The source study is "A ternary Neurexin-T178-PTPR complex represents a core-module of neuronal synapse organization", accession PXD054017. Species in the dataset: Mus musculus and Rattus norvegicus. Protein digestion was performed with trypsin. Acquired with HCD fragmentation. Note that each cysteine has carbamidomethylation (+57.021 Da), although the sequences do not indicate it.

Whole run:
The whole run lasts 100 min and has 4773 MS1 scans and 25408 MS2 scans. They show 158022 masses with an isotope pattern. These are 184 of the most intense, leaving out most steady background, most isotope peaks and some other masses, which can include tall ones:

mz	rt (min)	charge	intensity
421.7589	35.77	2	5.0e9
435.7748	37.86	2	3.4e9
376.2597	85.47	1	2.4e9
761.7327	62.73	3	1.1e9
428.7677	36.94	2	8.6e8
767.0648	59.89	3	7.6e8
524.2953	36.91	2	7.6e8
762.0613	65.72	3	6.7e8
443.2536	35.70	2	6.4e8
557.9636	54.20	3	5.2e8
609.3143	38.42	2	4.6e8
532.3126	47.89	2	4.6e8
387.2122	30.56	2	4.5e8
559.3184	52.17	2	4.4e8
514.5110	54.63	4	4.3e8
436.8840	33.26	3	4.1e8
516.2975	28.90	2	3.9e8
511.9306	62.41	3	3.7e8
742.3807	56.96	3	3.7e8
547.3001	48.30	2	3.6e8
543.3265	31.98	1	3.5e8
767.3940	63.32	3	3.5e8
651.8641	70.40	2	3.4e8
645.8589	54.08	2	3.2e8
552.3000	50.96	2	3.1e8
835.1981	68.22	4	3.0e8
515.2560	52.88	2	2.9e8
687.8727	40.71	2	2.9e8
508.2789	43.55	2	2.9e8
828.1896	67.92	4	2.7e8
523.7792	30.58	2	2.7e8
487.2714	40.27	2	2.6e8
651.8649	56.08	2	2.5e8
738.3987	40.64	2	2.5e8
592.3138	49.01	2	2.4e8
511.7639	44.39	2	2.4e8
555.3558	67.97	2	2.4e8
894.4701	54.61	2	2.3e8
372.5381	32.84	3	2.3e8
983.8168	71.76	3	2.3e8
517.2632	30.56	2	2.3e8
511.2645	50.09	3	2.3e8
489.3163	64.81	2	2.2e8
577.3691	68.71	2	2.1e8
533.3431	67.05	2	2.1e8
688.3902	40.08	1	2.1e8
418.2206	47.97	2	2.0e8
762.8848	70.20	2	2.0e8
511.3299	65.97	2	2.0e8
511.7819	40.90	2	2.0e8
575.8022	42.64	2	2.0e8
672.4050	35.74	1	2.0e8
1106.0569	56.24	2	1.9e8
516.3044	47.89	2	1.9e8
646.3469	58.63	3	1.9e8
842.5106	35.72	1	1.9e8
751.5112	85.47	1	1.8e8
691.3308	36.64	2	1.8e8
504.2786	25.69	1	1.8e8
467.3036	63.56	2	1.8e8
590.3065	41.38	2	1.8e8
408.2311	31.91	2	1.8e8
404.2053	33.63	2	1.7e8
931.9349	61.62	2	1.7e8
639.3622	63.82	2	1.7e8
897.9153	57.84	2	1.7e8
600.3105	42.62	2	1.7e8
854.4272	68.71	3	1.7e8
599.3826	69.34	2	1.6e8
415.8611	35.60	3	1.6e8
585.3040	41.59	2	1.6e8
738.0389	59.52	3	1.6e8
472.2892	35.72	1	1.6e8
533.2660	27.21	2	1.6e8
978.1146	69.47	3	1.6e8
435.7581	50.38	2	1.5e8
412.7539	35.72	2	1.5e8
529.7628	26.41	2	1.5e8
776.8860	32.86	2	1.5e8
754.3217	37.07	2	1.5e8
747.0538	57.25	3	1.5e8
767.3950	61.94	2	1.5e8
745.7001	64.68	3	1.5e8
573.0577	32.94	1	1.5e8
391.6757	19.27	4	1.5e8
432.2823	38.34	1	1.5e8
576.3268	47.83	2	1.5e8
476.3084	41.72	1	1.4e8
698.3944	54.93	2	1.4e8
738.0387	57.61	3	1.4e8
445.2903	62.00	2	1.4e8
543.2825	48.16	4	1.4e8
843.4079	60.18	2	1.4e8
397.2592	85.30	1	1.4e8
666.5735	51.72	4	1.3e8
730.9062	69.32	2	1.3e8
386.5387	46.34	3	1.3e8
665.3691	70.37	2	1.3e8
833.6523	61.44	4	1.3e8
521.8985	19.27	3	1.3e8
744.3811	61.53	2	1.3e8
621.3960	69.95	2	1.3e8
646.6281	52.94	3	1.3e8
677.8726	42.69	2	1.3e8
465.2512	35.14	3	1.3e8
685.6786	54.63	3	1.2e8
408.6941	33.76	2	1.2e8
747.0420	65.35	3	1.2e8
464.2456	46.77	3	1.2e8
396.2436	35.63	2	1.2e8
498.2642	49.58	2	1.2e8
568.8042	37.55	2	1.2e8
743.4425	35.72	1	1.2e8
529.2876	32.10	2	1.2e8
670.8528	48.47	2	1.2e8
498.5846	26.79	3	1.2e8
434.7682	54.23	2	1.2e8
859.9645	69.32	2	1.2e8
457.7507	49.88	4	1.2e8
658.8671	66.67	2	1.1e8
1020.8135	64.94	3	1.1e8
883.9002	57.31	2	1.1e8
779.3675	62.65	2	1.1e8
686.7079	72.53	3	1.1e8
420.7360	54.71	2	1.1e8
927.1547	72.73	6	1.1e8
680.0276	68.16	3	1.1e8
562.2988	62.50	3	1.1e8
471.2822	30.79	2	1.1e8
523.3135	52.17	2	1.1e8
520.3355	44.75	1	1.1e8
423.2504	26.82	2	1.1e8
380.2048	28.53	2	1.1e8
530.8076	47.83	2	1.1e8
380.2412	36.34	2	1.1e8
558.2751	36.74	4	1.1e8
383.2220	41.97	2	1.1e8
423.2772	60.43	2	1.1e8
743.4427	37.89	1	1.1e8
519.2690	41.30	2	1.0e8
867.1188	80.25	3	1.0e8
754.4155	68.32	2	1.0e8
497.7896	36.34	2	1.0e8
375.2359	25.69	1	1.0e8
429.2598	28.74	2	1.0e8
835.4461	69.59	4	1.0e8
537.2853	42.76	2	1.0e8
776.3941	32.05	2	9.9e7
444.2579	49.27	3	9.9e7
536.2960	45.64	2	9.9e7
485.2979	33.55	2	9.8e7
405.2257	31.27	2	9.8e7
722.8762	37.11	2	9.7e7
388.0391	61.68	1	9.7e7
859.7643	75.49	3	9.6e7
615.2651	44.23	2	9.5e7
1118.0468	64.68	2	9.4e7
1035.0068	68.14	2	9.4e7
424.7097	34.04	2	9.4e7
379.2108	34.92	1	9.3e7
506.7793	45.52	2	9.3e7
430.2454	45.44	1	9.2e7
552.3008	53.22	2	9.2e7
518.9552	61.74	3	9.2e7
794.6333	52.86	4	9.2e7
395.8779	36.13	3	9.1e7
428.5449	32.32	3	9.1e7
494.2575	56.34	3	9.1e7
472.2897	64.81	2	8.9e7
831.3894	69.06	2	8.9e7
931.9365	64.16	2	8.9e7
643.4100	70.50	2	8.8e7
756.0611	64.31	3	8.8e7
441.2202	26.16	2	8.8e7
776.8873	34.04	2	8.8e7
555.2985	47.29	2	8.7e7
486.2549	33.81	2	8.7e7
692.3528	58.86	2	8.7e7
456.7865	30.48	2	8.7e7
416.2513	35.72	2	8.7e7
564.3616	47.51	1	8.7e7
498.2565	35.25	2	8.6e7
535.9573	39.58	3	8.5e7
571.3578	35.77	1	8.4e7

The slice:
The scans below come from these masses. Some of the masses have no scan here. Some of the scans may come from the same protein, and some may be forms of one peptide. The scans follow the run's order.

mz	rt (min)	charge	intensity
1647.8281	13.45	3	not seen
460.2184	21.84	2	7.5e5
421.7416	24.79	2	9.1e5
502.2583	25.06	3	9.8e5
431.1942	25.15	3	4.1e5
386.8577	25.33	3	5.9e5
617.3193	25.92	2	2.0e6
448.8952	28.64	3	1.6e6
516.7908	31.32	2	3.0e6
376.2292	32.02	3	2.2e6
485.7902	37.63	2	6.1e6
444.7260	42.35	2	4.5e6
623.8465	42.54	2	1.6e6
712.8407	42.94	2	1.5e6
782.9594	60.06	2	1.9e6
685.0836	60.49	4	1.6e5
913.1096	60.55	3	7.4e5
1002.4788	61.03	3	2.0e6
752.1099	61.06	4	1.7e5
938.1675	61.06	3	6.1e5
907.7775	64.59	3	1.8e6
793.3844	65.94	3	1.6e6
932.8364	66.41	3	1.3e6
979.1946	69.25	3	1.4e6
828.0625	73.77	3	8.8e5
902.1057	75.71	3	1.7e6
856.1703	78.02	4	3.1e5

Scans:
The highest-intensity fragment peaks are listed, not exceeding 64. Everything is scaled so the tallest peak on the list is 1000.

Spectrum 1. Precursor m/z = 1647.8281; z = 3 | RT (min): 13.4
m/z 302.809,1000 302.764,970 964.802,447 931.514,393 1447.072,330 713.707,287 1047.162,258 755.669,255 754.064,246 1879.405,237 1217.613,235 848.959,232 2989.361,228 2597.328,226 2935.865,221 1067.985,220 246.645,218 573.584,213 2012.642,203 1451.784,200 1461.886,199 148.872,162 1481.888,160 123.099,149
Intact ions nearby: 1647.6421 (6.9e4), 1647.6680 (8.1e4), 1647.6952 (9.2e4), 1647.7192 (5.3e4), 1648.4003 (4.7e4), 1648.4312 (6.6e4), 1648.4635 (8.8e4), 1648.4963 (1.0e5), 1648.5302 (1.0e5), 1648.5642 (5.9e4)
Identified fragments: no ion series assigned
Proposed peptide: unidentified

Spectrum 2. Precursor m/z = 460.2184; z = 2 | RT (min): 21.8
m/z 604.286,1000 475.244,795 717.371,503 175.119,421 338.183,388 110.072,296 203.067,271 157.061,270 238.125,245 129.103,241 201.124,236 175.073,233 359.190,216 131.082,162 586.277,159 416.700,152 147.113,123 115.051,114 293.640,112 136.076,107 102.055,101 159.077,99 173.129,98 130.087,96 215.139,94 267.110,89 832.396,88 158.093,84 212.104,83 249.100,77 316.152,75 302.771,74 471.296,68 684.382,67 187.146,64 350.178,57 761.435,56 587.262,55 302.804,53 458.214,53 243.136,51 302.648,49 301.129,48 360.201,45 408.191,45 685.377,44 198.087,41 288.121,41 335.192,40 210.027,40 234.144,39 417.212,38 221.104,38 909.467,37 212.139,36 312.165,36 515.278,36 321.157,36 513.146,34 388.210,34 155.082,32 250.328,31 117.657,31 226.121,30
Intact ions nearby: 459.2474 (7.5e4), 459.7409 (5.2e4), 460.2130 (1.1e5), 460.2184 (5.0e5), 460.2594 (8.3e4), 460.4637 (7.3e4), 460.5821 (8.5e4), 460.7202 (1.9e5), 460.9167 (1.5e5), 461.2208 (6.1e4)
Identified fragments:
mz,ion
175.12,y1 +R
338.18,y2 +Y
475.24,y3 +H
604.29,y4 +E
302.65,y4^2
717.37,y5 +I
359.19,y5^2
832.40,y6 +D
416.70,y6^2
203.07,b2 +SD
316.15,b3 +I
158.09,y1-NH3
321.16,y2-NH3
458.21,y3-NH3
586.28,y4-H2O
587.26,y4-NH3
293.64,y4-H2O^2
408.19,y6-NH3^2
175.07,a2
215.14,int. IE-CO
243.14,int. IE
249.10,int. EH-H2O
267.11,int. EH
301.13,int. HY
102.06,immonium E
110.07,immonium H
136.08,immonium Y
Proposed peptide: SDIEHYR
Conf.: confident
From: RIKEN cDNA D430041D05 gene (D430041D05Rik, A0A2R8VKG2, Mus musculus)

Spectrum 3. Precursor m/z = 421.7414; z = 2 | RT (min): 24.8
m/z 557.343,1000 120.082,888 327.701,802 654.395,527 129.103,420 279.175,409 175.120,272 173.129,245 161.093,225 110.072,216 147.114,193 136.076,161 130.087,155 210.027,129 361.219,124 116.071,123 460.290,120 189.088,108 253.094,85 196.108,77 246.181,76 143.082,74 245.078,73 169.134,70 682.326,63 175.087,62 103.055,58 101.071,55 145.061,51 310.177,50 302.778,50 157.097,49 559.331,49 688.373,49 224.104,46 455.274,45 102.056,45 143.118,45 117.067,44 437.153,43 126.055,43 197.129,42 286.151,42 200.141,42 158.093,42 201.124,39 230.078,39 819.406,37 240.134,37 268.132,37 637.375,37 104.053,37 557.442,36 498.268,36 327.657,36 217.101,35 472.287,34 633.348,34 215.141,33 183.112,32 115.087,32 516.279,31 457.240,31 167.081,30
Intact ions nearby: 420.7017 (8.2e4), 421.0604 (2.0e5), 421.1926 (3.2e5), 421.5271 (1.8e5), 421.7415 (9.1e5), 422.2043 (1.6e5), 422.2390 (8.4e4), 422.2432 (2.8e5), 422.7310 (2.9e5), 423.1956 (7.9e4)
Identified fragments:
mz,ion
175.12,y1 +R
361.22,y3 +SV
460.29,y4 +V
557.34,y5 +P
279.18,y5^2
654.40,y6 +P
327.70,y6^2
189.09,b2 +TS
158.09,y1-NH3
637.38,y6-NH3
268.13,b3-H2O
161.09,a2
169.13,int. PV-CO
197.13,int. PV
Proposed peptide: TSPPVSVR
Conf.: confident
From: Syntaphilin (Snph, B5DF41, Rattus norvegicus)

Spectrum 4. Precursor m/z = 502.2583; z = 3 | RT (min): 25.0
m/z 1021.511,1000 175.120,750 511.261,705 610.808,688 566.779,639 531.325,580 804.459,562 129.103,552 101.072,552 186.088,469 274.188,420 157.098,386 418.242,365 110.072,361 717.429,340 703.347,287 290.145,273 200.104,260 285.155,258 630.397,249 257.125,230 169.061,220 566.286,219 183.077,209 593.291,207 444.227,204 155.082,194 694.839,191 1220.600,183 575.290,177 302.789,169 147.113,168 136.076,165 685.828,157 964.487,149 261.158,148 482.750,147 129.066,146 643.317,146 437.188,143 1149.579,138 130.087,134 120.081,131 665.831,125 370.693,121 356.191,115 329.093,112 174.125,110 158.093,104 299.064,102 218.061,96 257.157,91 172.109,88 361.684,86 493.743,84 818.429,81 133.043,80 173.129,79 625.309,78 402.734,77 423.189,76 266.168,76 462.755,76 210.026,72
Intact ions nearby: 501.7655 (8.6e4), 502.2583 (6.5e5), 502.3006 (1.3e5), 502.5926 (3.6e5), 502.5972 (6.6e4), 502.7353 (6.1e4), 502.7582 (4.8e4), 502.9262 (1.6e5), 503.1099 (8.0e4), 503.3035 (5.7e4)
Identified fragments:
mz,ion
175.12,y1 +R
290.15,y2 +D
418.24,y3 +K
531.33,y4 +L
266.17,y4^2
630.40,y5 +V
717.43,y6 +S
804.46,y7 +S
402.73,y7^2
964.49,y8 +C
482.75,y8^2
1021.51,y9 +G
511.26,y9^2
1149.58,y10 +Q
575.29,y10^2
1220.60,y11 +A
610.81,y11^2
703.35,y13^2 +GQ
157.10,b2 +VG
285.16,b3 +Q
356.19,b4 +A
665.83,b13^2
158.09,y1-NH3
566.29,y10-H2O^2
566.78,y10-NH3^2
694.84,y13-NH3^2
129.10,a2
172.11,int. QA-CO
186.09,int. GQ
200.10,int. QA
218.06,int. GC
257.13,int. GQA
101.07,immonium Q
133.04,immonium C(cam)
Proposed peptide: VGQAQGCSSVLKDR
Conf.: confident
From: Syntaphilin (Snph, B5DF41, Rattus norvegicus)

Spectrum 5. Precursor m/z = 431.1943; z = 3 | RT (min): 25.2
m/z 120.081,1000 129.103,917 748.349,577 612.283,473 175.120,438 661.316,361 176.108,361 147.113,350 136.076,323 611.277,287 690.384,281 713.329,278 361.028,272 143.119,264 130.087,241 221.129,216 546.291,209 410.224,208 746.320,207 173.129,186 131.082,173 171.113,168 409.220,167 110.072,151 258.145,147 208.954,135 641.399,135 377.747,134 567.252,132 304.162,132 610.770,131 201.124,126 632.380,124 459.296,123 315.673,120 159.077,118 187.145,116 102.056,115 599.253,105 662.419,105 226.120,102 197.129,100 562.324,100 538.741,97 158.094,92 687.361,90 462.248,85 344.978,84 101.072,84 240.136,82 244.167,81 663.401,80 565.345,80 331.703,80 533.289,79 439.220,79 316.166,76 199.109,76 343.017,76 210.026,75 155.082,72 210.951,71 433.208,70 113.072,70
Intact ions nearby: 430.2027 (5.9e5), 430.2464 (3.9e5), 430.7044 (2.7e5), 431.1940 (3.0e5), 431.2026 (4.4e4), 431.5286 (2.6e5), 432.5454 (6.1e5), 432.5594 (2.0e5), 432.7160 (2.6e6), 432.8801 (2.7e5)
Identified fragments:
mz,ion
147.11,y1 +K
439.22,y3 +YE
599.25,y4 +C
746.32,y5 +F
538.74,y8^2 +SDK
567.25,y9^2 +G
610.77,y10^2 +S
159.08,b2 +AS
129.10,y1-H2O
130.09,y1-NH3
258.15,y2-H2O
131.08,a2
102.06,immonium E
120.08,immonium F
136.08,immonium Y
Proposed peptide: ASGSDKFCYEK
Conf.: confident
From: A disintegrin and metallopeptidase domain 23 (Predicted) (Adam23_predicted, A6IPG7, Rattus norvegicus)
Another precursor seems to contribute: LSDLEER/2 at m/z 431.22, with y1 175.12, b2 201.12, y2 304.16, y3 433.21, y4 546.29, y5 661.32, y6 748.35

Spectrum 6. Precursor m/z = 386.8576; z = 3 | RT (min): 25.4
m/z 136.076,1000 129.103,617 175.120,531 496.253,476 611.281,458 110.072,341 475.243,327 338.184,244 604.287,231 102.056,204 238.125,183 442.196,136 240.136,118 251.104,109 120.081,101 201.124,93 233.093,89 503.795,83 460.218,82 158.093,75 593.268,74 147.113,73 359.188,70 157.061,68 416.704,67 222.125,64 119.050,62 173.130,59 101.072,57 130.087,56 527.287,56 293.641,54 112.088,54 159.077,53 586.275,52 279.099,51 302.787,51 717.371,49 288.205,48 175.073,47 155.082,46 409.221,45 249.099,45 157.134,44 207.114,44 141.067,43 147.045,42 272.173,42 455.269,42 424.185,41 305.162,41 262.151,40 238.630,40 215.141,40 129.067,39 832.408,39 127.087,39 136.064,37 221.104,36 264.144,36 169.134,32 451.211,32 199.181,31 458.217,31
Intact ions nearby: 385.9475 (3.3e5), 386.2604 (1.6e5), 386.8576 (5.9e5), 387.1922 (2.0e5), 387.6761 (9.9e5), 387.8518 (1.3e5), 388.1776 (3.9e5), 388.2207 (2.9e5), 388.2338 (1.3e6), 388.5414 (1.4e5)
Against scan 2, the neutral mass is about 239.13 Da heavier. Shared peaks include scan 2's y1, y2, y3, y4, y5, y5^2 and y6^2. Shifted by that mass: scan 2's b2 to 442.20 (b4 here).
Identified fragments:
mz,ion
175.12,y1 +R
338.18,y2 +Y
475.24,y3 +H
238.13,y3^2
604.29,y4 +E
717.37,y5 +I
359.19,y5^2
416.70,y6^2 +D
460.22,y7^2 +S
240.14,b2 +[Gln->pyro-Glu]-QK
442.20,b4 +SD
158.09,y1-NH3
458.22,y3-NH3
586.28,y4-H2O
293.64,y4-H2O^2
451.21,y7-H2O^2
222.13,b2-H2O
155.08,b3-H2O^2
424.19,b4-H2O
101.07,immonium Q
102.06,immonium E
110.07,immonium H
112.09,immonium R-NH3
136.08,immonium Y
238.63,y3^2 M+1
Proposed peptide: [Gln->pyro-Glu]-QKSDIEHYR
Conf.: confident
From: RIKEN cDNA D430041D05 gene (D430041D05Rik, A0A2R8VKG2, Mus musculus)

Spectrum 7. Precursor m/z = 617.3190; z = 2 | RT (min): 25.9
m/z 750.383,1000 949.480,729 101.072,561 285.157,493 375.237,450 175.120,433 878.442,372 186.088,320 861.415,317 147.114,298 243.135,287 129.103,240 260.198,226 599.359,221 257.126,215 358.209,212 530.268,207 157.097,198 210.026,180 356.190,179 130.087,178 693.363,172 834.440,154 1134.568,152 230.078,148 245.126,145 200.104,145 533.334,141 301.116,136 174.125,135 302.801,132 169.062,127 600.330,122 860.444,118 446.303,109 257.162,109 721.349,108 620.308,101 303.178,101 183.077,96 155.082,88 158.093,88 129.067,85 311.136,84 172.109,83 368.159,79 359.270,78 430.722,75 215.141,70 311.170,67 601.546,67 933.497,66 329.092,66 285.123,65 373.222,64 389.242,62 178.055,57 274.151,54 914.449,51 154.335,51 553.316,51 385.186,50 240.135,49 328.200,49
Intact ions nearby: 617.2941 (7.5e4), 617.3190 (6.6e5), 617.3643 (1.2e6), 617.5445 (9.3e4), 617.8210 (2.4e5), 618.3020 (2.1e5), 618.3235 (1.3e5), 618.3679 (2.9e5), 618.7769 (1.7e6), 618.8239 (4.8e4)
Against scan 4, the neutral mass is about 271.13 Da lighter. Shared peaks include scan 4's b2, b3 and b4. Shifted by that mass: that scan's y3 to 147.11 (y1 here), y4 to 260.20 (y2 here), y5 to 359.27 (y3 here), y6 to 446.30 (y4 here), y7 to 533.33 (y5 here).
Identified fragments:
mz,ion
147.11,y1 +K
260.20,y2 +L
359.27,y3 +V
446.30,y4 +S
533.33,y5 +S
693.36,y6 +C
750.38,y7 +G
878.44,y8 +Q
949.48,y9 +A
1134.57,y11 +GQ
157.10,b2 +VG
285.16,b3 +Q
356.19,b4 +A
130.09,y1-NH3
860.44,y8-H2O
861.42,y8-NH3
430.72,y8-H2O^2
530.27,y10-H2O^2
129.10,a2
257.16,a3
328.20,a4
158.09,int. GQ-CO
172.11,int. QA-CO
186.09,int. GQ
200.10,int. QA
257.13,int. GQA
385.19,int. GQAQ
101.07,immonium Q
Proposed peptide: VGQAQGCSSVLK
Conf.: confident
From: Syntaphilin (Snph, B5DF41, Rattus norvegicus)

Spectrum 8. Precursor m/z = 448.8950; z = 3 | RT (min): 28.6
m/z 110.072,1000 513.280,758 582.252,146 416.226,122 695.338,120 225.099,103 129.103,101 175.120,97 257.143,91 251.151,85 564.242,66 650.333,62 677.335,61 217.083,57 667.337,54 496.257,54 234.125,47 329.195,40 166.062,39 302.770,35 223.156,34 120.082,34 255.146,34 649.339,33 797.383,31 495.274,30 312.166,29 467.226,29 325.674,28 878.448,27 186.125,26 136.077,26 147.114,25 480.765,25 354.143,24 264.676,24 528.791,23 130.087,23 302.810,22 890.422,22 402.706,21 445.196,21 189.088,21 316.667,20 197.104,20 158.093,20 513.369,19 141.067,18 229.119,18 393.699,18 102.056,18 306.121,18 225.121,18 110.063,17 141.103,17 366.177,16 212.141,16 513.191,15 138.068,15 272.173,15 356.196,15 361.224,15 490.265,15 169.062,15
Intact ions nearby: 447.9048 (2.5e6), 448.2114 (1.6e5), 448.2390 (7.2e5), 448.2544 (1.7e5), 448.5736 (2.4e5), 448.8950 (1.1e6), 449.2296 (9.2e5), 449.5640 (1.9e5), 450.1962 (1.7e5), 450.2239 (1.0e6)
Identified fragments:
mz,ion
175.12,y1 +R
272.17,y2 +P
329.20,y3 +G
416.23,y4 +S
513.28,y5 +P
257.14,y5^2
650.33,y6 +H
325.67,y6^2
878.45,y8 +DL
225.10,b2 +HS
354.14,b3 +E
467.23,b4 +L
582.25,b5 +D
695.34,b6 +L
158.09,y1-NH3
255.15,y2-NH3
312.17,y3-NH3
495.27,y5-H2O
496.26,y5-NH3
316.67,y6-H2O^2
564.24,b5-H2O
677.34,b6-H2O
197.10,a2
189.09,int. SE-CO
217.08,int. SE
223.16,int. LH-CO
229.12,int. LD
251.15,int. LH
366.18,int. DLH
445.20,int. SELD
102.06,immonium E
110.07,immonium H
Proposed peptide: HSELDLHPSGPR
Conf.: confident
From: Syntaphilin (Snph, B5DF41, Rattus norvegicus)

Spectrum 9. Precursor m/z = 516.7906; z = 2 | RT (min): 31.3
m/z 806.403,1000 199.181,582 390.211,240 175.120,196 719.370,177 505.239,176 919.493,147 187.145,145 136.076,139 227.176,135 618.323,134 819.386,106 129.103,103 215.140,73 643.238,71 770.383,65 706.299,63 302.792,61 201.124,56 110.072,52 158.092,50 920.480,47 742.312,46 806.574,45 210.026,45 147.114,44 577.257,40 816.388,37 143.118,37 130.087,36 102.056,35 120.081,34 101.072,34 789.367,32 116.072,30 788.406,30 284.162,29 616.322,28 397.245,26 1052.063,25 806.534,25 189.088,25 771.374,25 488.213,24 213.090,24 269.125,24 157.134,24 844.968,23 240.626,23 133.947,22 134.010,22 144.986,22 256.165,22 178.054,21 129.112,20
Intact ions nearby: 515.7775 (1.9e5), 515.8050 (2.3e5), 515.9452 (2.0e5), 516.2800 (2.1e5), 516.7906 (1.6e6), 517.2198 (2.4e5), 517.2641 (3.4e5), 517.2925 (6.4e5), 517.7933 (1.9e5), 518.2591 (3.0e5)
Identified fragments:
mz,ion
175.12,y1 +R
390.21,y3 +SQ
505.24,y4 +D
618.32,y5 +I
719.37,y6 +T
806.40,y7 +S
919.49,y8 +L
227.18,b2 +IL
158.09,y1-NH3
488.21,y4-NH3
397.25,b4-H2O
199.18,a2
187.15,int. TI-CO
189.09,int. ST
201.12,int. LS
215.14,int. TI
101.07,immonium Q
Proposed peptide: ILSTIDSQR
Conf.: confident
From: RIKEN cDNA D430041D05 gene (D430041D05Rik, A0A2R8VKG2, Mus musculus)

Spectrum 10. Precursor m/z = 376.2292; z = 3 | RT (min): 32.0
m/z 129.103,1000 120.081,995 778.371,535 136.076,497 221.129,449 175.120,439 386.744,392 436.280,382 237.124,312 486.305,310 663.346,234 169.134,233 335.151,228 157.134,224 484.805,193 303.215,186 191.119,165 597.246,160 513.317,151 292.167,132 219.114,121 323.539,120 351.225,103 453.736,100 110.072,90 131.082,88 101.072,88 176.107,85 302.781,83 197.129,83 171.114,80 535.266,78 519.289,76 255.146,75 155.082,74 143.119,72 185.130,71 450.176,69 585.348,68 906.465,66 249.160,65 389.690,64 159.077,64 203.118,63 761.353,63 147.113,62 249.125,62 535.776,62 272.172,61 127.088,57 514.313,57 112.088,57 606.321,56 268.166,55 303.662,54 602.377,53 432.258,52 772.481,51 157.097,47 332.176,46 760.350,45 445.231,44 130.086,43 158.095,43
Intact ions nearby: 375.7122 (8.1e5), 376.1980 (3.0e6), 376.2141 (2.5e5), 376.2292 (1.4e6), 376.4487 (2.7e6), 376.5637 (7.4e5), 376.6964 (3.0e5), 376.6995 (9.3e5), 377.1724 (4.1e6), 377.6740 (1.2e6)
Identified fragments:
mz,ion
175.12,y1 +R
602.38,y5
351.23,y6^2 +V
772.48,y7 +A
386.74,y7^2
436.28,y8^2 +V
484.81,y9^2 +P
323.54,y9^3
513.32,y10^2 +G
159.08,b2 +TG
158.10,y1-NH3
514.31,y4-NH3
585.35,y5-NH3
131.08,a2
268.17,int. PVA
112.09,immonium R-NH3
Proposed peptide: TGPVAVASLRR
Conf.: confident
From: RIKEN cDNA D430041D05 gene (D430041D05Rik, A0A2R8VKG2, Mus musculus)

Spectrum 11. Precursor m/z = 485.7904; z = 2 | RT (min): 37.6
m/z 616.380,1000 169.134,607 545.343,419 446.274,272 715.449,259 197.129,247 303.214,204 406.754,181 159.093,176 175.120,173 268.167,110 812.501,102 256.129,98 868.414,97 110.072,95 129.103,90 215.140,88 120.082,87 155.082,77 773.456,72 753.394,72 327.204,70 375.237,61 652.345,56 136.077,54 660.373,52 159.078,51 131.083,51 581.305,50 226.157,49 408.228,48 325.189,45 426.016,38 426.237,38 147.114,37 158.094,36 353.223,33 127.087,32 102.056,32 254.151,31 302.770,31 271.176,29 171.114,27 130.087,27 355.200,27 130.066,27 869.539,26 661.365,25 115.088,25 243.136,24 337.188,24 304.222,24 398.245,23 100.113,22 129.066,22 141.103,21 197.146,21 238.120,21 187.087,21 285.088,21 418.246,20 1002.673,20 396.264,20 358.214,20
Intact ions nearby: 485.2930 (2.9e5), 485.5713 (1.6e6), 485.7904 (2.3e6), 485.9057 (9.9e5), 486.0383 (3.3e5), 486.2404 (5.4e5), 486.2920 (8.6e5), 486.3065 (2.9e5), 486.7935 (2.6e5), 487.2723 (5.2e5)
Against scan 10, the neutral mass is about 156.10 Da lighter. Recurring here: that scan's b2 and y1. Shifted by that mass, divided by the ion's charge: scan 10's y5 to 446.27 (y4 here), y7 to 616.38 (y6 here), y9^2 to 406.75 (y8^2 here).
Identified fragments:
mz,ion
175.12,y1 +R
375.24,y3 +SL
446.27,y4 +A
545.34,y5 +V
616.38,y6 +A
715.45,y7 +V
812.50,y8 +P
406.75,y8^2
159.08,b2 +TG
256.13,b3 +P
355.20,b4 +V
426.24,b5 +A
158.09,y1-NH3
271.18,y2-NH3
358.21,y3-NH3
398.25,y8-NH3^2
238.12,b3-H2O
337.19,b4-H2O
408.23,b5-H2O
131.08,a2
327.20,a4
127.09,int. GP-CO
155.08,int. GP
169.13,int. PV-CO
171.11,int. VA
197.13,int. PV
254.15,int. GPV
268.17,int. PVA
325.19,int. GPVA
Proposed peptide: TGPVAVASLR
Conf.: confident
From: RIKEN cDNA D430041D05 gene (D430041D05Rik, A0A2R8VKG2, Mus musculus)
Another precursor seems to contribute: IEGTWDTAYDKR/3 at m/z 485.57, with b2 243.14, y2 303.21, y3 418.25, y4 581.31, y5 652.35, y6 753.39, y7 868.41

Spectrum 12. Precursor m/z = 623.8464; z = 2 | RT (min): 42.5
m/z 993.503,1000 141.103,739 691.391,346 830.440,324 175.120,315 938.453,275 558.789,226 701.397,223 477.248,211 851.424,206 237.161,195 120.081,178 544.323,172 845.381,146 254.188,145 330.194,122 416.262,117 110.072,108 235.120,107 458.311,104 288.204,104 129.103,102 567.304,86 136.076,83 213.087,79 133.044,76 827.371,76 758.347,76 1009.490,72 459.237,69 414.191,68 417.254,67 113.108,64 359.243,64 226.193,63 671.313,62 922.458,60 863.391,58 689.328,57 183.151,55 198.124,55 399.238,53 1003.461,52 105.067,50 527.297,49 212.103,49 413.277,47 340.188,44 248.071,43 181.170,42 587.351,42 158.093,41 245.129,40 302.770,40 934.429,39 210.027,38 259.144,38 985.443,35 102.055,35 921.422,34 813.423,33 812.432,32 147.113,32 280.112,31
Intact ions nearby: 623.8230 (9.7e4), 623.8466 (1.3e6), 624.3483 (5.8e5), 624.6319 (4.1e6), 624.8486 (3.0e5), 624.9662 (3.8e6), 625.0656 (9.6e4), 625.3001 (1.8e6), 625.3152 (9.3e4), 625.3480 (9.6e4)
Identified fragments:
mz,ion
175.12,y1 +R
359.24,y3 +IA
701.40,y6 +EVN
830.44,y7 +E
417.25,b3 +[Formyl]-FLK
158.09,y1-NH3
812.43,y7-H2O
399.24,b3-H2O
102.06,immonium E
120.08,immonium F
Proposed peptide: [Formyl]-FLKEEVNIAR
Conf.: doubtful
Other possibilities: FLK[Formyl]EEVNIAR (doubtful)
Positional isomers that this scan does not fully resolve.
From: Neuronal-specific septin-3 (Septin3, Q9WU34, Rattus norvegicus), if the peptide is right

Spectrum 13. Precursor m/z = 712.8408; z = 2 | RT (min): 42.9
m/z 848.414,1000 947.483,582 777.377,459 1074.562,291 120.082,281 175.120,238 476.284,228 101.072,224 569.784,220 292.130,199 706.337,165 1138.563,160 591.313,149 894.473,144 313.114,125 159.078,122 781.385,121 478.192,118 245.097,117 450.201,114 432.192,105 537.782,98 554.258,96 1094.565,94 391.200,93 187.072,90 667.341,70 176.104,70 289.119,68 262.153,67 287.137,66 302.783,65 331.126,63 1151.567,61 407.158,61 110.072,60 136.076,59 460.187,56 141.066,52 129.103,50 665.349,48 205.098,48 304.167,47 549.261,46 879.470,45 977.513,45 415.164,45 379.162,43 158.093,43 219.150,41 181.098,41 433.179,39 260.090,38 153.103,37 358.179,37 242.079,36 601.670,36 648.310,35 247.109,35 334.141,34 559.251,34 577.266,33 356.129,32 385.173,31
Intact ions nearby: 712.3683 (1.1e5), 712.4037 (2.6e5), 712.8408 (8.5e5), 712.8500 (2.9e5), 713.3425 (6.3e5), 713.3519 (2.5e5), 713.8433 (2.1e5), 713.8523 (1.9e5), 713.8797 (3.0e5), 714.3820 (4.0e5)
Identified fragments:
mz,ion
175.12,y1 +R
262.15,y2 +S
476.28,y4 +TL
591.31,y5 +D
706.34,y6 +D
777.38,y7 +A
848.41,y8 +A
947.48,y9 +V
1151.57,y11 +GF
187.07,b2 +AD
331.13,b4 +SG
478.19,b5 +F
577.27,b6 +V
158.09,y1-NH3
313.11,b4-H2O
460.19,b5-H2O
559.25,b6-H2O
159.08,a2
450.20,a5
205.10,int. GF
242.08,int. DSG-H2O
260.09,int. DSG
292.13,int. SGF
304.17,int. GFV
391.20,int. SGFV
407.16,int. DSGF
120.08,immonium F
Proposed peptide: ADSGFVAADDTLSR
Conf.: confident
From: Syntaphilin (Snph, B5DF41, Rattus norvegicus)
Another precursor seems to contribute: TGQPM[Oxidation]INLYTDR/2 at m/z 712.85, with b3 287.14, y4 554.26, y5 667.34, y6 781.39, y7 894.47, y9 1138.56

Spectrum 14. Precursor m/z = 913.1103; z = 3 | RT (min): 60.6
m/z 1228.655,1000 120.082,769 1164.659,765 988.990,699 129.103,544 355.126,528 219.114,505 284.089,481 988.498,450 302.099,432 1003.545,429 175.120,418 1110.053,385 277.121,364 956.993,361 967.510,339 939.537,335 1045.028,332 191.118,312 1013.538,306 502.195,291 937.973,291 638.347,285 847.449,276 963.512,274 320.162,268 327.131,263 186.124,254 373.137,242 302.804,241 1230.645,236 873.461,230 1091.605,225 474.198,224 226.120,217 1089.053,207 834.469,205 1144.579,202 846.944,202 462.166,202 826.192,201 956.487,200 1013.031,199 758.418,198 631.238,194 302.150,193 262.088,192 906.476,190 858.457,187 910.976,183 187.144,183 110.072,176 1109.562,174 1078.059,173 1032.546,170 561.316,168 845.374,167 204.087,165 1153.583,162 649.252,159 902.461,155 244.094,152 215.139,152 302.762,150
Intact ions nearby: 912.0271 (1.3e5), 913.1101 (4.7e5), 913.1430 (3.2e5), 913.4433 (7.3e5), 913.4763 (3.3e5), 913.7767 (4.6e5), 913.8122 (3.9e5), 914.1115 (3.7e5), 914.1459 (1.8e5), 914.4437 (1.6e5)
Identified fragments:
mz,ion
175.12,y1 +R
561.32,y4 +TWV
1003.55,y8
1228.66,y10 +PQ
937.97,y16^2
988.50,y17^2 +T
1045.03,y18^2 +L
1109.56,y19^2 +E
302.10,b3 +EGD
373.14,b4 +A
649.25,b6 +FE
1164.66,y10-CH4SO
284.09,b3-H2O
355.13,b4-H2O
502.20,b5-H2O
631.24,b6-H2O
845.37,b8-H2O
244.09,int. GDA
462.17,int. TCEA
120.08,immonium F
Proposed peptide: EGDAFELTCEATGKPQPVM[Oxidation]VTWVR
Conf.: fairly confident
From: Cell adhesion molecule 1 (Cadm1, Q6AYP5, Rattus norvegicus)

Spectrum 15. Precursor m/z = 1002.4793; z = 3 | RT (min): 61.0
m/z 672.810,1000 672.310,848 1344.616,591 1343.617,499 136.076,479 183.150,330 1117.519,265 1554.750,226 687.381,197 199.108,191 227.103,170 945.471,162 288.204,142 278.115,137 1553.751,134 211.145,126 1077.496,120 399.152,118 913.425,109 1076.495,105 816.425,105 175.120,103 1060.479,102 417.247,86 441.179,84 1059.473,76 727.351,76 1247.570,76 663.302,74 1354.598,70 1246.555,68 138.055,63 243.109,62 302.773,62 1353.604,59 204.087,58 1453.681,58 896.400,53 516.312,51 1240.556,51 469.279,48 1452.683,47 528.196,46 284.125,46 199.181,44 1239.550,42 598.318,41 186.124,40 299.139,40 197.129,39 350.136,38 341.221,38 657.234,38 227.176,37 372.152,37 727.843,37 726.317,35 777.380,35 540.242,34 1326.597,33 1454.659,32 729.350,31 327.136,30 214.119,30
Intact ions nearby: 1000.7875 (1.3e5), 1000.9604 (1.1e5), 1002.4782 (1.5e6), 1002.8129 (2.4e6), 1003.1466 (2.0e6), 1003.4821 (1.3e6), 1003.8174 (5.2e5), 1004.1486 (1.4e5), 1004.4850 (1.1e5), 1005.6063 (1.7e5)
Identified fragments:
mz,ion
175.12,y1 +R
288.20,y2 +L
417.25,y3 +E
516.31,y4 +V
687.38,y6 +GN
816.43,y7 +E
945.47,y8 +E
1117.52,y10 +GD
1246.56,y11 +E
1343.62,y12 +P
672.31,y12^2
1553.75,y14 +PI
777.38,y14^2
227.18,b2 +LL
341.22,b3 +N
469.28,b4 +Q
598.32,b5 +E
913.43,b8 +EGE
1076.50,b9 +Y
1239.55,b10 +Y
1353.60,b11 +N
1452.68,b12 +V
1326.60,y12-NH3
663.30,y12-H2O^2
896.40,b8-NH3
1059.47,b9-NH3
199.18,a2
183.15,int. PI-CO
186.12,int. NV-CO
197.13,int. VP
199.11,int. PE-CO
211.15,int. PI
214.12,int. NV
227.10,int. PE
243.11,int. NQ
278.12,int. YN
284.13,int. PEG
299.14,int. YY-CO
327.14,int. YY
350.14,int. GEY
372.15,int. NQE
399.15,int. PEGD
441.18,int. YYN
528.20,int. PEGDE
657.23,int. PEGDEE
136.08,immonium Y
672.81,y12^2 M+1
1077.50,b9 M+1
1240.56,b10 M+1
1344.62,y12 M+1
1354.60,b11 M+1
1453.68,b12 M+1
1554.75,y14 M+1
Proposed peptide: LLNQEEGEYYNVPIPEGDEEGNVELR
Conf.: confident
From: Protein kinase C alpha type (Prkca, P05696, Rattus norvegicus)

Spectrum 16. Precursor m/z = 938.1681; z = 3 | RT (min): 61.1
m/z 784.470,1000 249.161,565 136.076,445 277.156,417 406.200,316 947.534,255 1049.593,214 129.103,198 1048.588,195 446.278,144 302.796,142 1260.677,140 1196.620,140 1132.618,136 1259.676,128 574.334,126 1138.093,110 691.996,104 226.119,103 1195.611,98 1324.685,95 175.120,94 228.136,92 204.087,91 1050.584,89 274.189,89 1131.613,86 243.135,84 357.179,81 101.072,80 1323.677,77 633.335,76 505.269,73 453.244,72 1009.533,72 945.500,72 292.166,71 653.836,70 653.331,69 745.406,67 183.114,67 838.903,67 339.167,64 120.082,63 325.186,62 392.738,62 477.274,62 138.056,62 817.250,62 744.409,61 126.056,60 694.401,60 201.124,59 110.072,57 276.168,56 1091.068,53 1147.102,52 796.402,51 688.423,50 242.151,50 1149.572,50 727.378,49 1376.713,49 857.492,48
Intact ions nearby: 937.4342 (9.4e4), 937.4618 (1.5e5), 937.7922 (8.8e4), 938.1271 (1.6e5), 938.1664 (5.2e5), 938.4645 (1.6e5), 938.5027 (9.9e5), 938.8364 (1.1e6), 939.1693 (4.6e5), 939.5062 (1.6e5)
Identified fragments:
mz,ion
175.12,y1 +R
276.17,y2 +T
446.28,y4 +GL
574.33,y5 +Q
784.47,y7 +PL
392.74,y7^2
947.53,y8 +Y
1048.59,y9 +T
1195.61,y10 +M[Oxidation]
1323.68,y11 +Q
277.16,b2 +YL
406.20,b3 +E
505.27,b4 +V
633.34,b5 +Q
796.40,b6 +Y
1376.71,b11
745.41,b12^2 +I
1131.61,y10-CH4SO
653.33,y11-H2O^2
653.84,y11-NH3^2
1259.68,y21-H2O^2
249.16,a2
477.27,a4
226.12,int. PQ
228.14,int. VQ
242.15,int. QI
243.14,int. LE
292.17,int. YK
325.19,int. PQV
339.17,int. EVQ-H2O
357.18,int. EVQ
101.07,immonium Q
136.08,immonium Y
1049.59,y9 M+1
1196.62,y10 M+1
1324.69,y11 M+1
Proposed peptide: YLEVQYKPQVQIQM[Oxidation]TYPLQGLTR
Conf.: confident
From: Cell adhesion molecule 1 (Cadm1, Q6AYP5, Rattus norvegicus)

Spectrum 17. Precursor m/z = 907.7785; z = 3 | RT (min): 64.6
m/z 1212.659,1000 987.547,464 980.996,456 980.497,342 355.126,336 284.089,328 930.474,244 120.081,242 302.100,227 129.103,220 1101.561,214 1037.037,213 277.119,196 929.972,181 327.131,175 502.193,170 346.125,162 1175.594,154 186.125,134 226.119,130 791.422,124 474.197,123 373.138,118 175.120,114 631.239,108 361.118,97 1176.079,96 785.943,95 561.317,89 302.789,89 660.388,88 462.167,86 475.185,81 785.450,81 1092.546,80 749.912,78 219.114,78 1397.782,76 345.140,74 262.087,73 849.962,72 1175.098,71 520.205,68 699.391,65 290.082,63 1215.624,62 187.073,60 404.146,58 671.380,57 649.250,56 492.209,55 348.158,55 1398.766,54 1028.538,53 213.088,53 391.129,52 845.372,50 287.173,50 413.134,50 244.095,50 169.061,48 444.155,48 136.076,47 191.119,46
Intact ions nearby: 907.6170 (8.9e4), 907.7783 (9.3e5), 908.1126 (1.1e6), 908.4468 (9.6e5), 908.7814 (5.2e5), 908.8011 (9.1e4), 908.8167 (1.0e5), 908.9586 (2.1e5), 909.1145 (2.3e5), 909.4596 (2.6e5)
Relative to scan 14, the neutral mass is about 16.00 Da lighter. Recurring here: that scan's b3, b4, b6, y1 and y4. Shifted by that mass, divided by the ion's charge: scan 14's y8 to 987.55, y10 to 1212.66, y16^2 to 929.97, y17^2 to 980.50, y18^2 to 1037.04.
Identified fragments:
mz,ion
175.12,y1 +R
561.32,y4 +TWV
660.39,y5 +V
791.42,y6 +M
987.55,y8 +PV
1212.66,y10 +PQ
1397.78,y12 +GK
699.39,y12^2
749.91,y13^2 +T
849.96,y15^2 +EA
929.97,y16^2 +C
980.50,y17^2 +T
1037.04,y18^2 +L
1101.56,y19^2 +E
1175.10,y20^2 +F
187.07,b2 +EG
302.10,b3 +D
373.14,b4 +A
520.21,b5 +F
649.25,b6 +E
1028.54,y18-NH3^2
1092.55,y19-H2O^2
169.06,b2-H2O
284.09,b3-H2O
355.13,b4-H2O
502.19,b5-H2O
631.24,b6-H2O
845.37,b8-H2O
345.14,a4
492.21,a5
186.13,int. GK
191.12,int. AF-CO
219.11,int. AF
226.12,int. PQ
244.10,int. GDA
262.09,int. TC
277.12,int. FE
287.17,int. TGK
290.08,int. CE
348.16,int. AFE
361.12,int. CEA
391.13,int. TCE
462.17,int. TCEA
120.08,immonium F
930.47,y16^2 M+1
981.00,y17^2 M+1
1175.59,y20^2 M+1
Proposed peptide: EGDAFELTCEATGKPQPVMVTWVR
Conf.: confident
From: Cell adhesion molecule 1 (Cadm1, Q6AYP5, Rattus norvegicus)

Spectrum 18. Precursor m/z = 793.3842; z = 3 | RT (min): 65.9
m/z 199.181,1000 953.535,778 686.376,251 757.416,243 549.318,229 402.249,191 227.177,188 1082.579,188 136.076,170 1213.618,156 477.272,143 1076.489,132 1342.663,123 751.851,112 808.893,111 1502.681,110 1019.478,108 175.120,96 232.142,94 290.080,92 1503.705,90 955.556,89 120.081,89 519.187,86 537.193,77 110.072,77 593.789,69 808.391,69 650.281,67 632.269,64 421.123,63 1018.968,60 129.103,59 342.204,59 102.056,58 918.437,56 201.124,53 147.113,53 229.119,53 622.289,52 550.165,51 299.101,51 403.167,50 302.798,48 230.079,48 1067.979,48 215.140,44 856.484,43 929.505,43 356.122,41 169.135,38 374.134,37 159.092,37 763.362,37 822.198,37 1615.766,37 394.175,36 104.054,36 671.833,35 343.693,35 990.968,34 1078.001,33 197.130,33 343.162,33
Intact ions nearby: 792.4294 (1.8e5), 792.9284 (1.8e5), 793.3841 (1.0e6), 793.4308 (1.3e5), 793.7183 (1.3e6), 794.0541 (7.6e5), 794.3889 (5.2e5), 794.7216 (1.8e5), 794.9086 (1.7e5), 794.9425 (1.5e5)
Identified fragments:
mz,ion
175.12,y1 +R
232.14,y2 +G
402.25,y4 +GL
549.32,y5 +F
686.38,y6 +H
343.69,y6^2
757.42,y7 +A
856.48,y8 +V
953.54,y9 +P
477.27,y9^2
1082.58,y10 +E
1213.62,y11 +M
1342.66,y12 +E
671.83,y12^2
1502.68,y13 +C
751.85,y13^2
1615.77,y14 +L
808.39,y14^2
918.44,y16^2 +GY
1018.97,y19^2 +GGS
1076.49,y20^2 +D
227.18,b2 +II
342.20,b3 +D
763.36,b8
1067.98,y20-NH3^2
199.18,a2
169.14,int. PV-CO
197.13,int. PV
201.12,int. ID-CO
229.12,int. ID
230.08,int. DGG
290.08,int. CE
343.16,int. IDGG
403.17,int. LCE
421.12,int. CEM
550.17,int. CEME
102.06,immonium E
104.05,immonium M
110.07,immonium H
120.08,immonium F
136.08,immonium Y
808.89,y14^2 M+1
1019.48,y19^2 M+1
Proposed peptide: IIDGGSGYLCEMEPVAHFGLGR
Conf.: confident
From: Cartilage acidic protein 1 (Crtac1, Q8R555, Mus musculus)

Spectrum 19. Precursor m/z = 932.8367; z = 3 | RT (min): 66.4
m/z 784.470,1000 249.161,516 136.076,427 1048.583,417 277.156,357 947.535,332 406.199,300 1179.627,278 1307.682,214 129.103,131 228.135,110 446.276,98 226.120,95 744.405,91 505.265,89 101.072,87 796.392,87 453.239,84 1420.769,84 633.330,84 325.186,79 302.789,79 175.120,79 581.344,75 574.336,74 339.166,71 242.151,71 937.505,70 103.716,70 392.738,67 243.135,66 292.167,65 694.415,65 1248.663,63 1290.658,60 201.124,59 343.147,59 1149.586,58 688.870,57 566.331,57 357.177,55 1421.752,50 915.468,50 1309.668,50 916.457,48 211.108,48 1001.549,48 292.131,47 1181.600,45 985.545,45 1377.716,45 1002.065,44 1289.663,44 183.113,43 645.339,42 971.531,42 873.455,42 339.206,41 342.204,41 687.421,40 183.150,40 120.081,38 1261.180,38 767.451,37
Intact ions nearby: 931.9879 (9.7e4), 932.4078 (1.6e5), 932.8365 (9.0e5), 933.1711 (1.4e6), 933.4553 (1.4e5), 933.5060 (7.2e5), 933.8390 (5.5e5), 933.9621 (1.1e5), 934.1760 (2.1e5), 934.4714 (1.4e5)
Relative to scan 16, this peptide measures about 15.99 Da lighter. The peaks in common include scan 16's b6, y1, y4, y5, y7, y7^2, y8 and y9. Shifted by that mass: scan 16's y10 to 1179.63, y11 to 1307.68.
Identified fragments:
mz,ion
175.12,y1 +R
446.28,y4 +GLT
574.34,y5 +Q
687.42,y6 +L
784.47,y7 +P
392.74,y7^2
947.54,y8 +Y
1048.58,y9 +T
1179.63,y10 +M
1307.68,y11 +Q
1420.77,y12 +I
277.16,b2 +YL
406.20,b3 +E
505.27,b4 +V
633.33,b5 +Q
796.39,b6 +Y
1149.59,b9 +KPQ
1248.66,b10 +V
688.87,b11^2 +Q
1261.18,b21^2
767.45,y7-NH3
1289.66,y11-H2O
1290.66,y11-NH3
645.34,y11-H2O^2
249.16,a2
226.12,int. PQ
228.14,int. VQ
242.15,int. QI
243.14,int. LE
292.13,int. QY
292.17,int. YK
325.19,int. PQV
339.17,int. EVQ-H2O
339.21,int. PLQ
342.20,int. LEV
357.18,int. EVQ
566.33,int. PQVQI
101.07,immonium Q
136.08,immonium Y
Proposed peptide: YLEVQYKPQVQIQMTYPLQGLTR
Conf.: confident
From: Cell adhesion molecule 1 (Cadm1, Q6AYP5, Rattus norvegicus)

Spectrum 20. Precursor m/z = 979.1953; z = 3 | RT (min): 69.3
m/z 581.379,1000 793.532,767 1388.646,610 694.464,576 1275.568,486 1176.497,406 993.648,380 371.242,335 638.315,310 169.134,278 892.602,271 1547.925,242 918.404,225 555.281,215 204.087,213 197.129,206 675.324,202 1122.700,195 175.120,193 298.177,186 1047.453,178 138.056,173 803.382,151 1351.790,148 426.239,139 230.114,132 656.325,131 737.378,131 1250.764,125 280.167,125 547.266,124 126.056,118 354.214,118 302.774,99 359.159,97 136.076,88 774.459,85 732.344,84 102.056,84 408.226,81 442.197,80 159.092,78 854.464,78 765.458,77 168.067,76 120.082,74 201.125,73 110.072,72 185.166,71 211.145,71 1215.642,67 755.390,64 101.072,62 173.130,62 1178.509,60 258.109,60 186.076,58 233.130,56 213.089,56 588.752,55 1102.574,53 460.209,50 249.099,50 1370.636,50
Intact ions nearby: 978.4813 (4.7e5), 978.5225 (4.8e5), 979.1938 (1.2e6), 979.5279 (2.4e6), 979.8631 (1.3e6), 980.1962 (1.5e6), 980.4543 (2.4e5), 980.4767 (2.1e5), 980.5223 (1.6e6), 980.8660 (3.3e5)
Identified fragments:
mz,ion
175.12,y1 +R
371.24,y3 +PV
581.38,y5 +PI
694.46,y6 +L
793.53,y7 +V
892.60,y8 +V
993.65,y9 +T
1122.70,y10 +E
1250.76,y11 +Q
1351.79,y12 +T
1547.93,y14 +PV
774.46,y14^2
249.10,b2 +[Gln->pyro-Glu]-QH
547.27,b5 +LGQ
675.32,b6 +Q
732.34,b7 +G
803.38,b8 +A
918.40,b9 +D
1047.45,b10 +E
1176.50,b11 +E
588.75,b11^2
1275.57,b12 +V
1388.65,b13 +I
354.21,y3-NH3
765.46,y14-H2O^2
1370.64,b13-H2O
169.13,int. PV-CO
173.13,int. VT-CO
197.13,int. PV
201.13,int. VT
211.15,int. IP
230.11,int. TQ
258.11,int. QE
280.17,int. PVT-H2O
298.18,int. PVT
359.16,int. TQE
426.24,int. PVTQ
460.21,int. TQET
555.28,int. PVTQE
656.33,int. PVTQET
101.07,immonium Q
102.06,immonium E
110.07,immonium H
Proposed peptide: [Gln->pyro-Glu]-QHLGQQGADEEVIPVTQETVVLPIPVR
Conf.: confident
From: RIKEN cDNA D430041D05 gene (D430041D05Rik, A0A2R8VKG2, Mus musculus)

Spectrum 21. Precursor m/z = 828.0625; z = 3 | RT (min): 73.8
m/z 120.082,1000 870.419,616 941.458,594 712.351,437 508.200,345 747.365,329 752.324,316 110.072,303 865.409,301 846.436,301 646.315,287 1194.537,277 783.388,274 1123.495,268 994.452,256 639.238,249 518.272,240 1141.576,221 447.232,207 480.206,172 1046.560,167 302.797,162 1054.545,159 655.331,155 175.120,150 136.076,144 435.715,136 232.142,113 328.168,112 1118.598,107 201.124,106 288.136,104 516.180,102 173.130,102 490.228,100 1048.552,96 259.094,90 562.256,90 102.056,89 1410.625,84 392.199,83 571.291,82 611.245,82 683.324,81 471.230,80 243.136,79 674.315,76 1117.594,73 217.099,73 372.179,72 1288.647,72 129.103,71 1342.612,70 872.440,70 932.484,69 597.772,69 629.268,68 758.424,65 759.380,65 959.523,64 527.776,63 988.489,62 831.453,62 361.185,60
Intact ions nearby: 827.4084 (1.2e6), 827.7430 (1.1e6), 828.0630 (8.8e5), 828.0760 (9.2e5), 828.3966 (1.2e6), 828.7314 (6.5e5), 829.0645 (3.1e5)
Identified fragments:
mz,ion
175.12,y1 +R
447.23,y4 +GQS
518.27,y5 +A
655.33,y6 +H
328.17,y6^2
712.35,y7 +G
783.39,y8 +A
392.20,y8^2
870.42,y9 +S
435.72,y9^2
941.46,y10 +A
471.23,y10^2
1054.55,y11 +L
527.78,y11^2
1141.58,y12 +S
571.29,y12^2
1288.65,y13 +F
508.20,b4
639.24,b5 +M
752.32,b6 +L
865.41,b7 +L
994.45,b8 +E
1123.50,b9 +E
562.26,b9^2
1194.54,b10 +A
597.77,b10^2
1410.63,b12-H2O
480.21,a4
611.25,a5
173.13,int. SL-CO
201.12,int. SL
243.14,int. LE
259.09,int. EE
372.18,int. LEE
102.06,immonium E
110.07,immonium H
120.08,immonium F
Proposed peptide: [Gln->pyro-Glu]-QQMHMLLEEAFSLASAGHAGQSR
Conf.: confident
From: RIKEN cDNA D430041D05 gene (D430041D05Rik, A0A2R8VKG2, Mus musculus)
Another precursor seems to contribute: QAADM[Oxidation]ILLDDNFASIVTGVEEGR/3 at m/z 827.41, with y2 232.14, y3 361.19, y4 490.23, y6 646.32, y7 747.37, y8 846.44, y9 959.52, y11 1117.59

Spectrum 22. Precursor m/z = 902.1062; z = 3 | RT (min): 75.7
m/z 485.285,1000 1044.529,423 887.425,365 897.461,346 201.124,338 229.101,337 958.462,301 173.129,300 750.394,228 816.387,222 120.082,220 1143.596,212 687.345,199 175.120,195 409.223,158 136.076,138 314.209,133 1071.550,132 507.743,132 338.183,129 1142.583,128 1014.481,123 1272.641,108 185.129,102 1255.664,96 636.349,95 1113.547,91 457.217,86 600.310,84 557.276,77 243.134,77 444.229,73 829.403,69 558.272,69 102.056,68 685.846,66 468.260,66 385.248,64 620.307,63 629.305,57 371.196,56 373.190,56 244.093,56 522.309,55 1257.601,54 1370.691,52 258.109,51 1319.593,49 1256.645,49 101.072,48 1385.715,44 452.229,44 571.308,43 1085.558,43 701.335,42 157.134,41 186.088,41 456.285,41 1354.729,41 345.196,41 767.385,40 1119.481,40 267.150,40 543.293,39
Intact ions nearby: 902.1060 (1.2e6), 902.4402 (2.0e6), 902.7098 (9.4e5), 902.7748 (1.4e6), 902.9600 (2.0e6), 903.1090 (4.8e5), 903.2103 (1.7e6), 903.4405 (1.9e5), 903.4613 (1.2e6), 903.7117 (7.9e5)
Identified fragments:
mz,ion
175.12,y1 +R
338.18,y2 +Y
409.22,y3 +A
522.31,y4 +I
636.35,y5 +N
750.39,y6 +N
897.46,y7 +F
1044.53,y8 +F
1143.60,y9 +V
1272.64,y10 +E
1385.72,y11 +L
201.12,b2 +TV
314.21,b3 +I
385.25,b4 +A
456.29,b5 +A
571.31,b6 +D
1319.59,b12
173.13,a2
157.13,int. IA-CO
185.13,int. IA
243.13,int. EL
244.09,int. DQ
258.11,int. QE
371.20,int. QEL
101.07,immonium Q
102.06,immonium E
120.08,immonium F
136.08,immonium Y
Proposed peptide: TVIAADFDNDQELEVFFNNIAYR
Conf.: confident
From: Cartilage acidic protein 1 (Crtac1, Q8R555, Mus musculus)

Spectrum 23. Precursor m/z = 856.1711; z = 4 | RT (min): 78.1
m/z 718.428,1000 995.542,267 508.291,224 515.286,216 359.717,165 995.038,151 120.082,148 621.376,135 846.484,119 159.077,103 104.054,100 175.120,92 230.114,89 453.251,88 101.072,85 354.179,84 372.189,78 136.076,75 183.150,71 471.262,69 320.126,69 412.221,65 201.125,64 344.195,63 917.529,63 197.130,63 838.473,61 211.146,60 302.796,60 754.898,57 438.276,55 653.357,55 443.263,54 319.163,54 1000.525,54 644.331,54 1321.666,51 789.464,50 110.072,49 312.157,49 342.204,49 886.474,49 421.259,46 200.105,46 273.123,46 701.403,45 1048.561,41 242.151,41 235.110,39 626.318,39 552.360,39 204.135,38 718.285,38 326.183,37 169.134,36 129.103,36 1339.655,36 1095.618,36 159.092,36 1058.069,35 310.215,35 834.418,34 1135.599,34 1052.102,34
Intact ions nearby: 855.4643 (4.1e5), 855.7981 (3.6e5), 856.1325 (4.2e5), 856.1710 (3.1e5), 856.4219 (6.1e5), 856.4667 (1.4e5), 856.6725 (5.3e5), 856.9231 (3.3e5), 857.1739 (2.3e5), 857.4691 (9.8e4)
Identified fragments:
mz,ion
175.12,y1 +R
421.26,y3 +VF
508.29,y4 +S
621.38,y5 +L
718.43,y6 +P
359.72,y6^2
846.48,y7 +Q
917.53,y8 +A
1048.56,y9 +M
1135.60,y10 +S
1321.67,y12 +GE
886.47,y16^2
1000.53,y18^2 +DL
159.08,b2 +GT
273.12,b4 +GG
372.19,b5 +V
471.26,b6 +V
701.40,y6-NH3
354.18,b5-H2O
453.25,b6-H2O
344.20,a5
443.26,a6
183.15,int. PL-CO
200.11,int. AQ
201.13,int. VT
211.15,int. PL
320.13,int. FDG
342.20,int. LDL
101.07,immonium Q
104.05,immonium M
110.07,immonium H
120.08,immonium F
Proposed peptide: GTGGVVTDFDGDGMLDLILSHGESMAQPLSVFR
Conf.: confident
From: Cartilage acidic protein 1 (Crtac1, Q8R555, Mus musculus)

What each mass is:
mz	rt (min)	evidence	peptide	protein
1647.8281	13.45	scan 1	unknown	-
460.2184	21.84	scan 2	SDIEHYR	RIKEN cDNA D430041D05 gene (A0A2R8VKG2)
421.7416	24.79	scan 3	TSPPVSVR	Snph
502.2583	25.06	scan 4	VGQAQGCSSVLKDR	Snph
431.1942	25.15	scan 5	ASGSDKFCYEK	A disintegrin and metallopeptidase domain 23 (Predicted) (A6IPG7)
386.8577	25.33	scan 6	[Gln->pyro-Glu]-QKSDIEHYR	RIKEN cDNA D430041D05 gene (A0A2R8VKG2)
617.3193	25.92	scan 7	VGQAQGCSSVLK	Snph
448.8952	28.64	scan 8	HSELDLHPSGPR	Snph
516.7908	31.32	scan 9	ILSTIDSQR	RIKEN cDNA D430041D05 gene (A0A2R8VKG2)
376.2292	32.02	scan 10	TGPVAVASLRR	RIKEN cDNA D430041D05 gene (A0A2R8VKG2)
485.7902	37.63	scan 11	TGPVAVASLR	RIKEN cDNA D430041D05 gene (A0A2R8VKG2)
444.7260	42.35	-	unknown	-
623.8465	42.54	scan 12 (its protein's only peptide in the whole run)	[Formyl]-FLKEEVNIAR (only a guess)	Septin3, if the peptide is right (rests on one peptide)
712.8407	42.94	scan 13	ADSGFVAADDTLSR	Snph
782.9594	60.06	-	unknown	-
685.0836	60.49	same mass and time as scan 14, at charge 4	EGDAFELTCEATGKPQPVM[Oxidation]VTWVR	Cadm1
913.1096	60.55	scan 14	EGDAFELTCEATGKPQPVM[Oxidation]VTWVR	Cadm1
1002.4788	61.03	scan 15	LLNQEEGEYYNVPIPEGDEEGNVELR	Prkca
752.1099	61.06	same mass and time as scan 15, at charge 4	LLNQEEGEYYNVPIPEGDEEGNVELR	Prkca
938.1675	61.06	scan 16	YLEVQYKPQVQIQM[Oxidation]TYPLQGLTR	Cadm1
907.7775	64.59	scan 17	EGDAFELTCEATGKPQPVMVTWVR	Cadm1
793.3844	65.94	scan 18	IIDGGSGYLCEMEPVAHFGLGR	Crtac1
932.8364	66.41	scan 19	YLEVQYKPQVQIQMTYPLQGLTR	Cadm1
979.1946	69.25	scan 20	[Gln->pyro-Glu]-QHLGQQGADEEVIPVTQETVVLPIPVR	RIKEN cDNA D430041D05 gene (A0A2R8VKG2)
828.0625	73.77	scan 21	[Gln->pyro-Glu]-QQMHMLLEEAFSLASAGHAGQSR	RIKEN cDNA D430041D05 gene (A0A2R8VKG2)
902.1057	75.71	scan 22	TVIAADFDNDQELEVFFNNIAYR	Crtac1
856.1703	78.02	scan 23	GTGGVVTDFDGDGMLDLILSHGESMAQPLSVFR	Crtac1

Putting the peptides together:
- Scans 2, 6, 9, 10, 11, 20 and 21: 7 peptides of RIKEN cDNA D430041D05 gene (D430041D05Rik, A0A2R8VKG2, Mus musculus). These scans cover residues 1399-1407, 1486-1512, 1648-1656, 1802-1824 and 1896-1906 of its 2099 residues.
- Scans 3, 4, 7, 8 and 13: 5 peptides of Syntaphilin (Snph, B5DF41, Rattus norvegicus). These scans cover residues 19-26, 241-254 and 332-357 of its 504 residues.
- Scans 14, 16, 17 and 19: 2 peptides of Cell adhesion molecule 1 (Cadm1, Q6AYP5, Rattus norvegicus). These scans cover residues 239-285 of its 476 residues.
- Scans 18, 22 and 23: 3 peptides of Cartilage acidic protein 1 (Crtac1, Q8R555, Mus musculus). These scans cover residues 348-370, 405-437 and 477-498 of its 646 residues.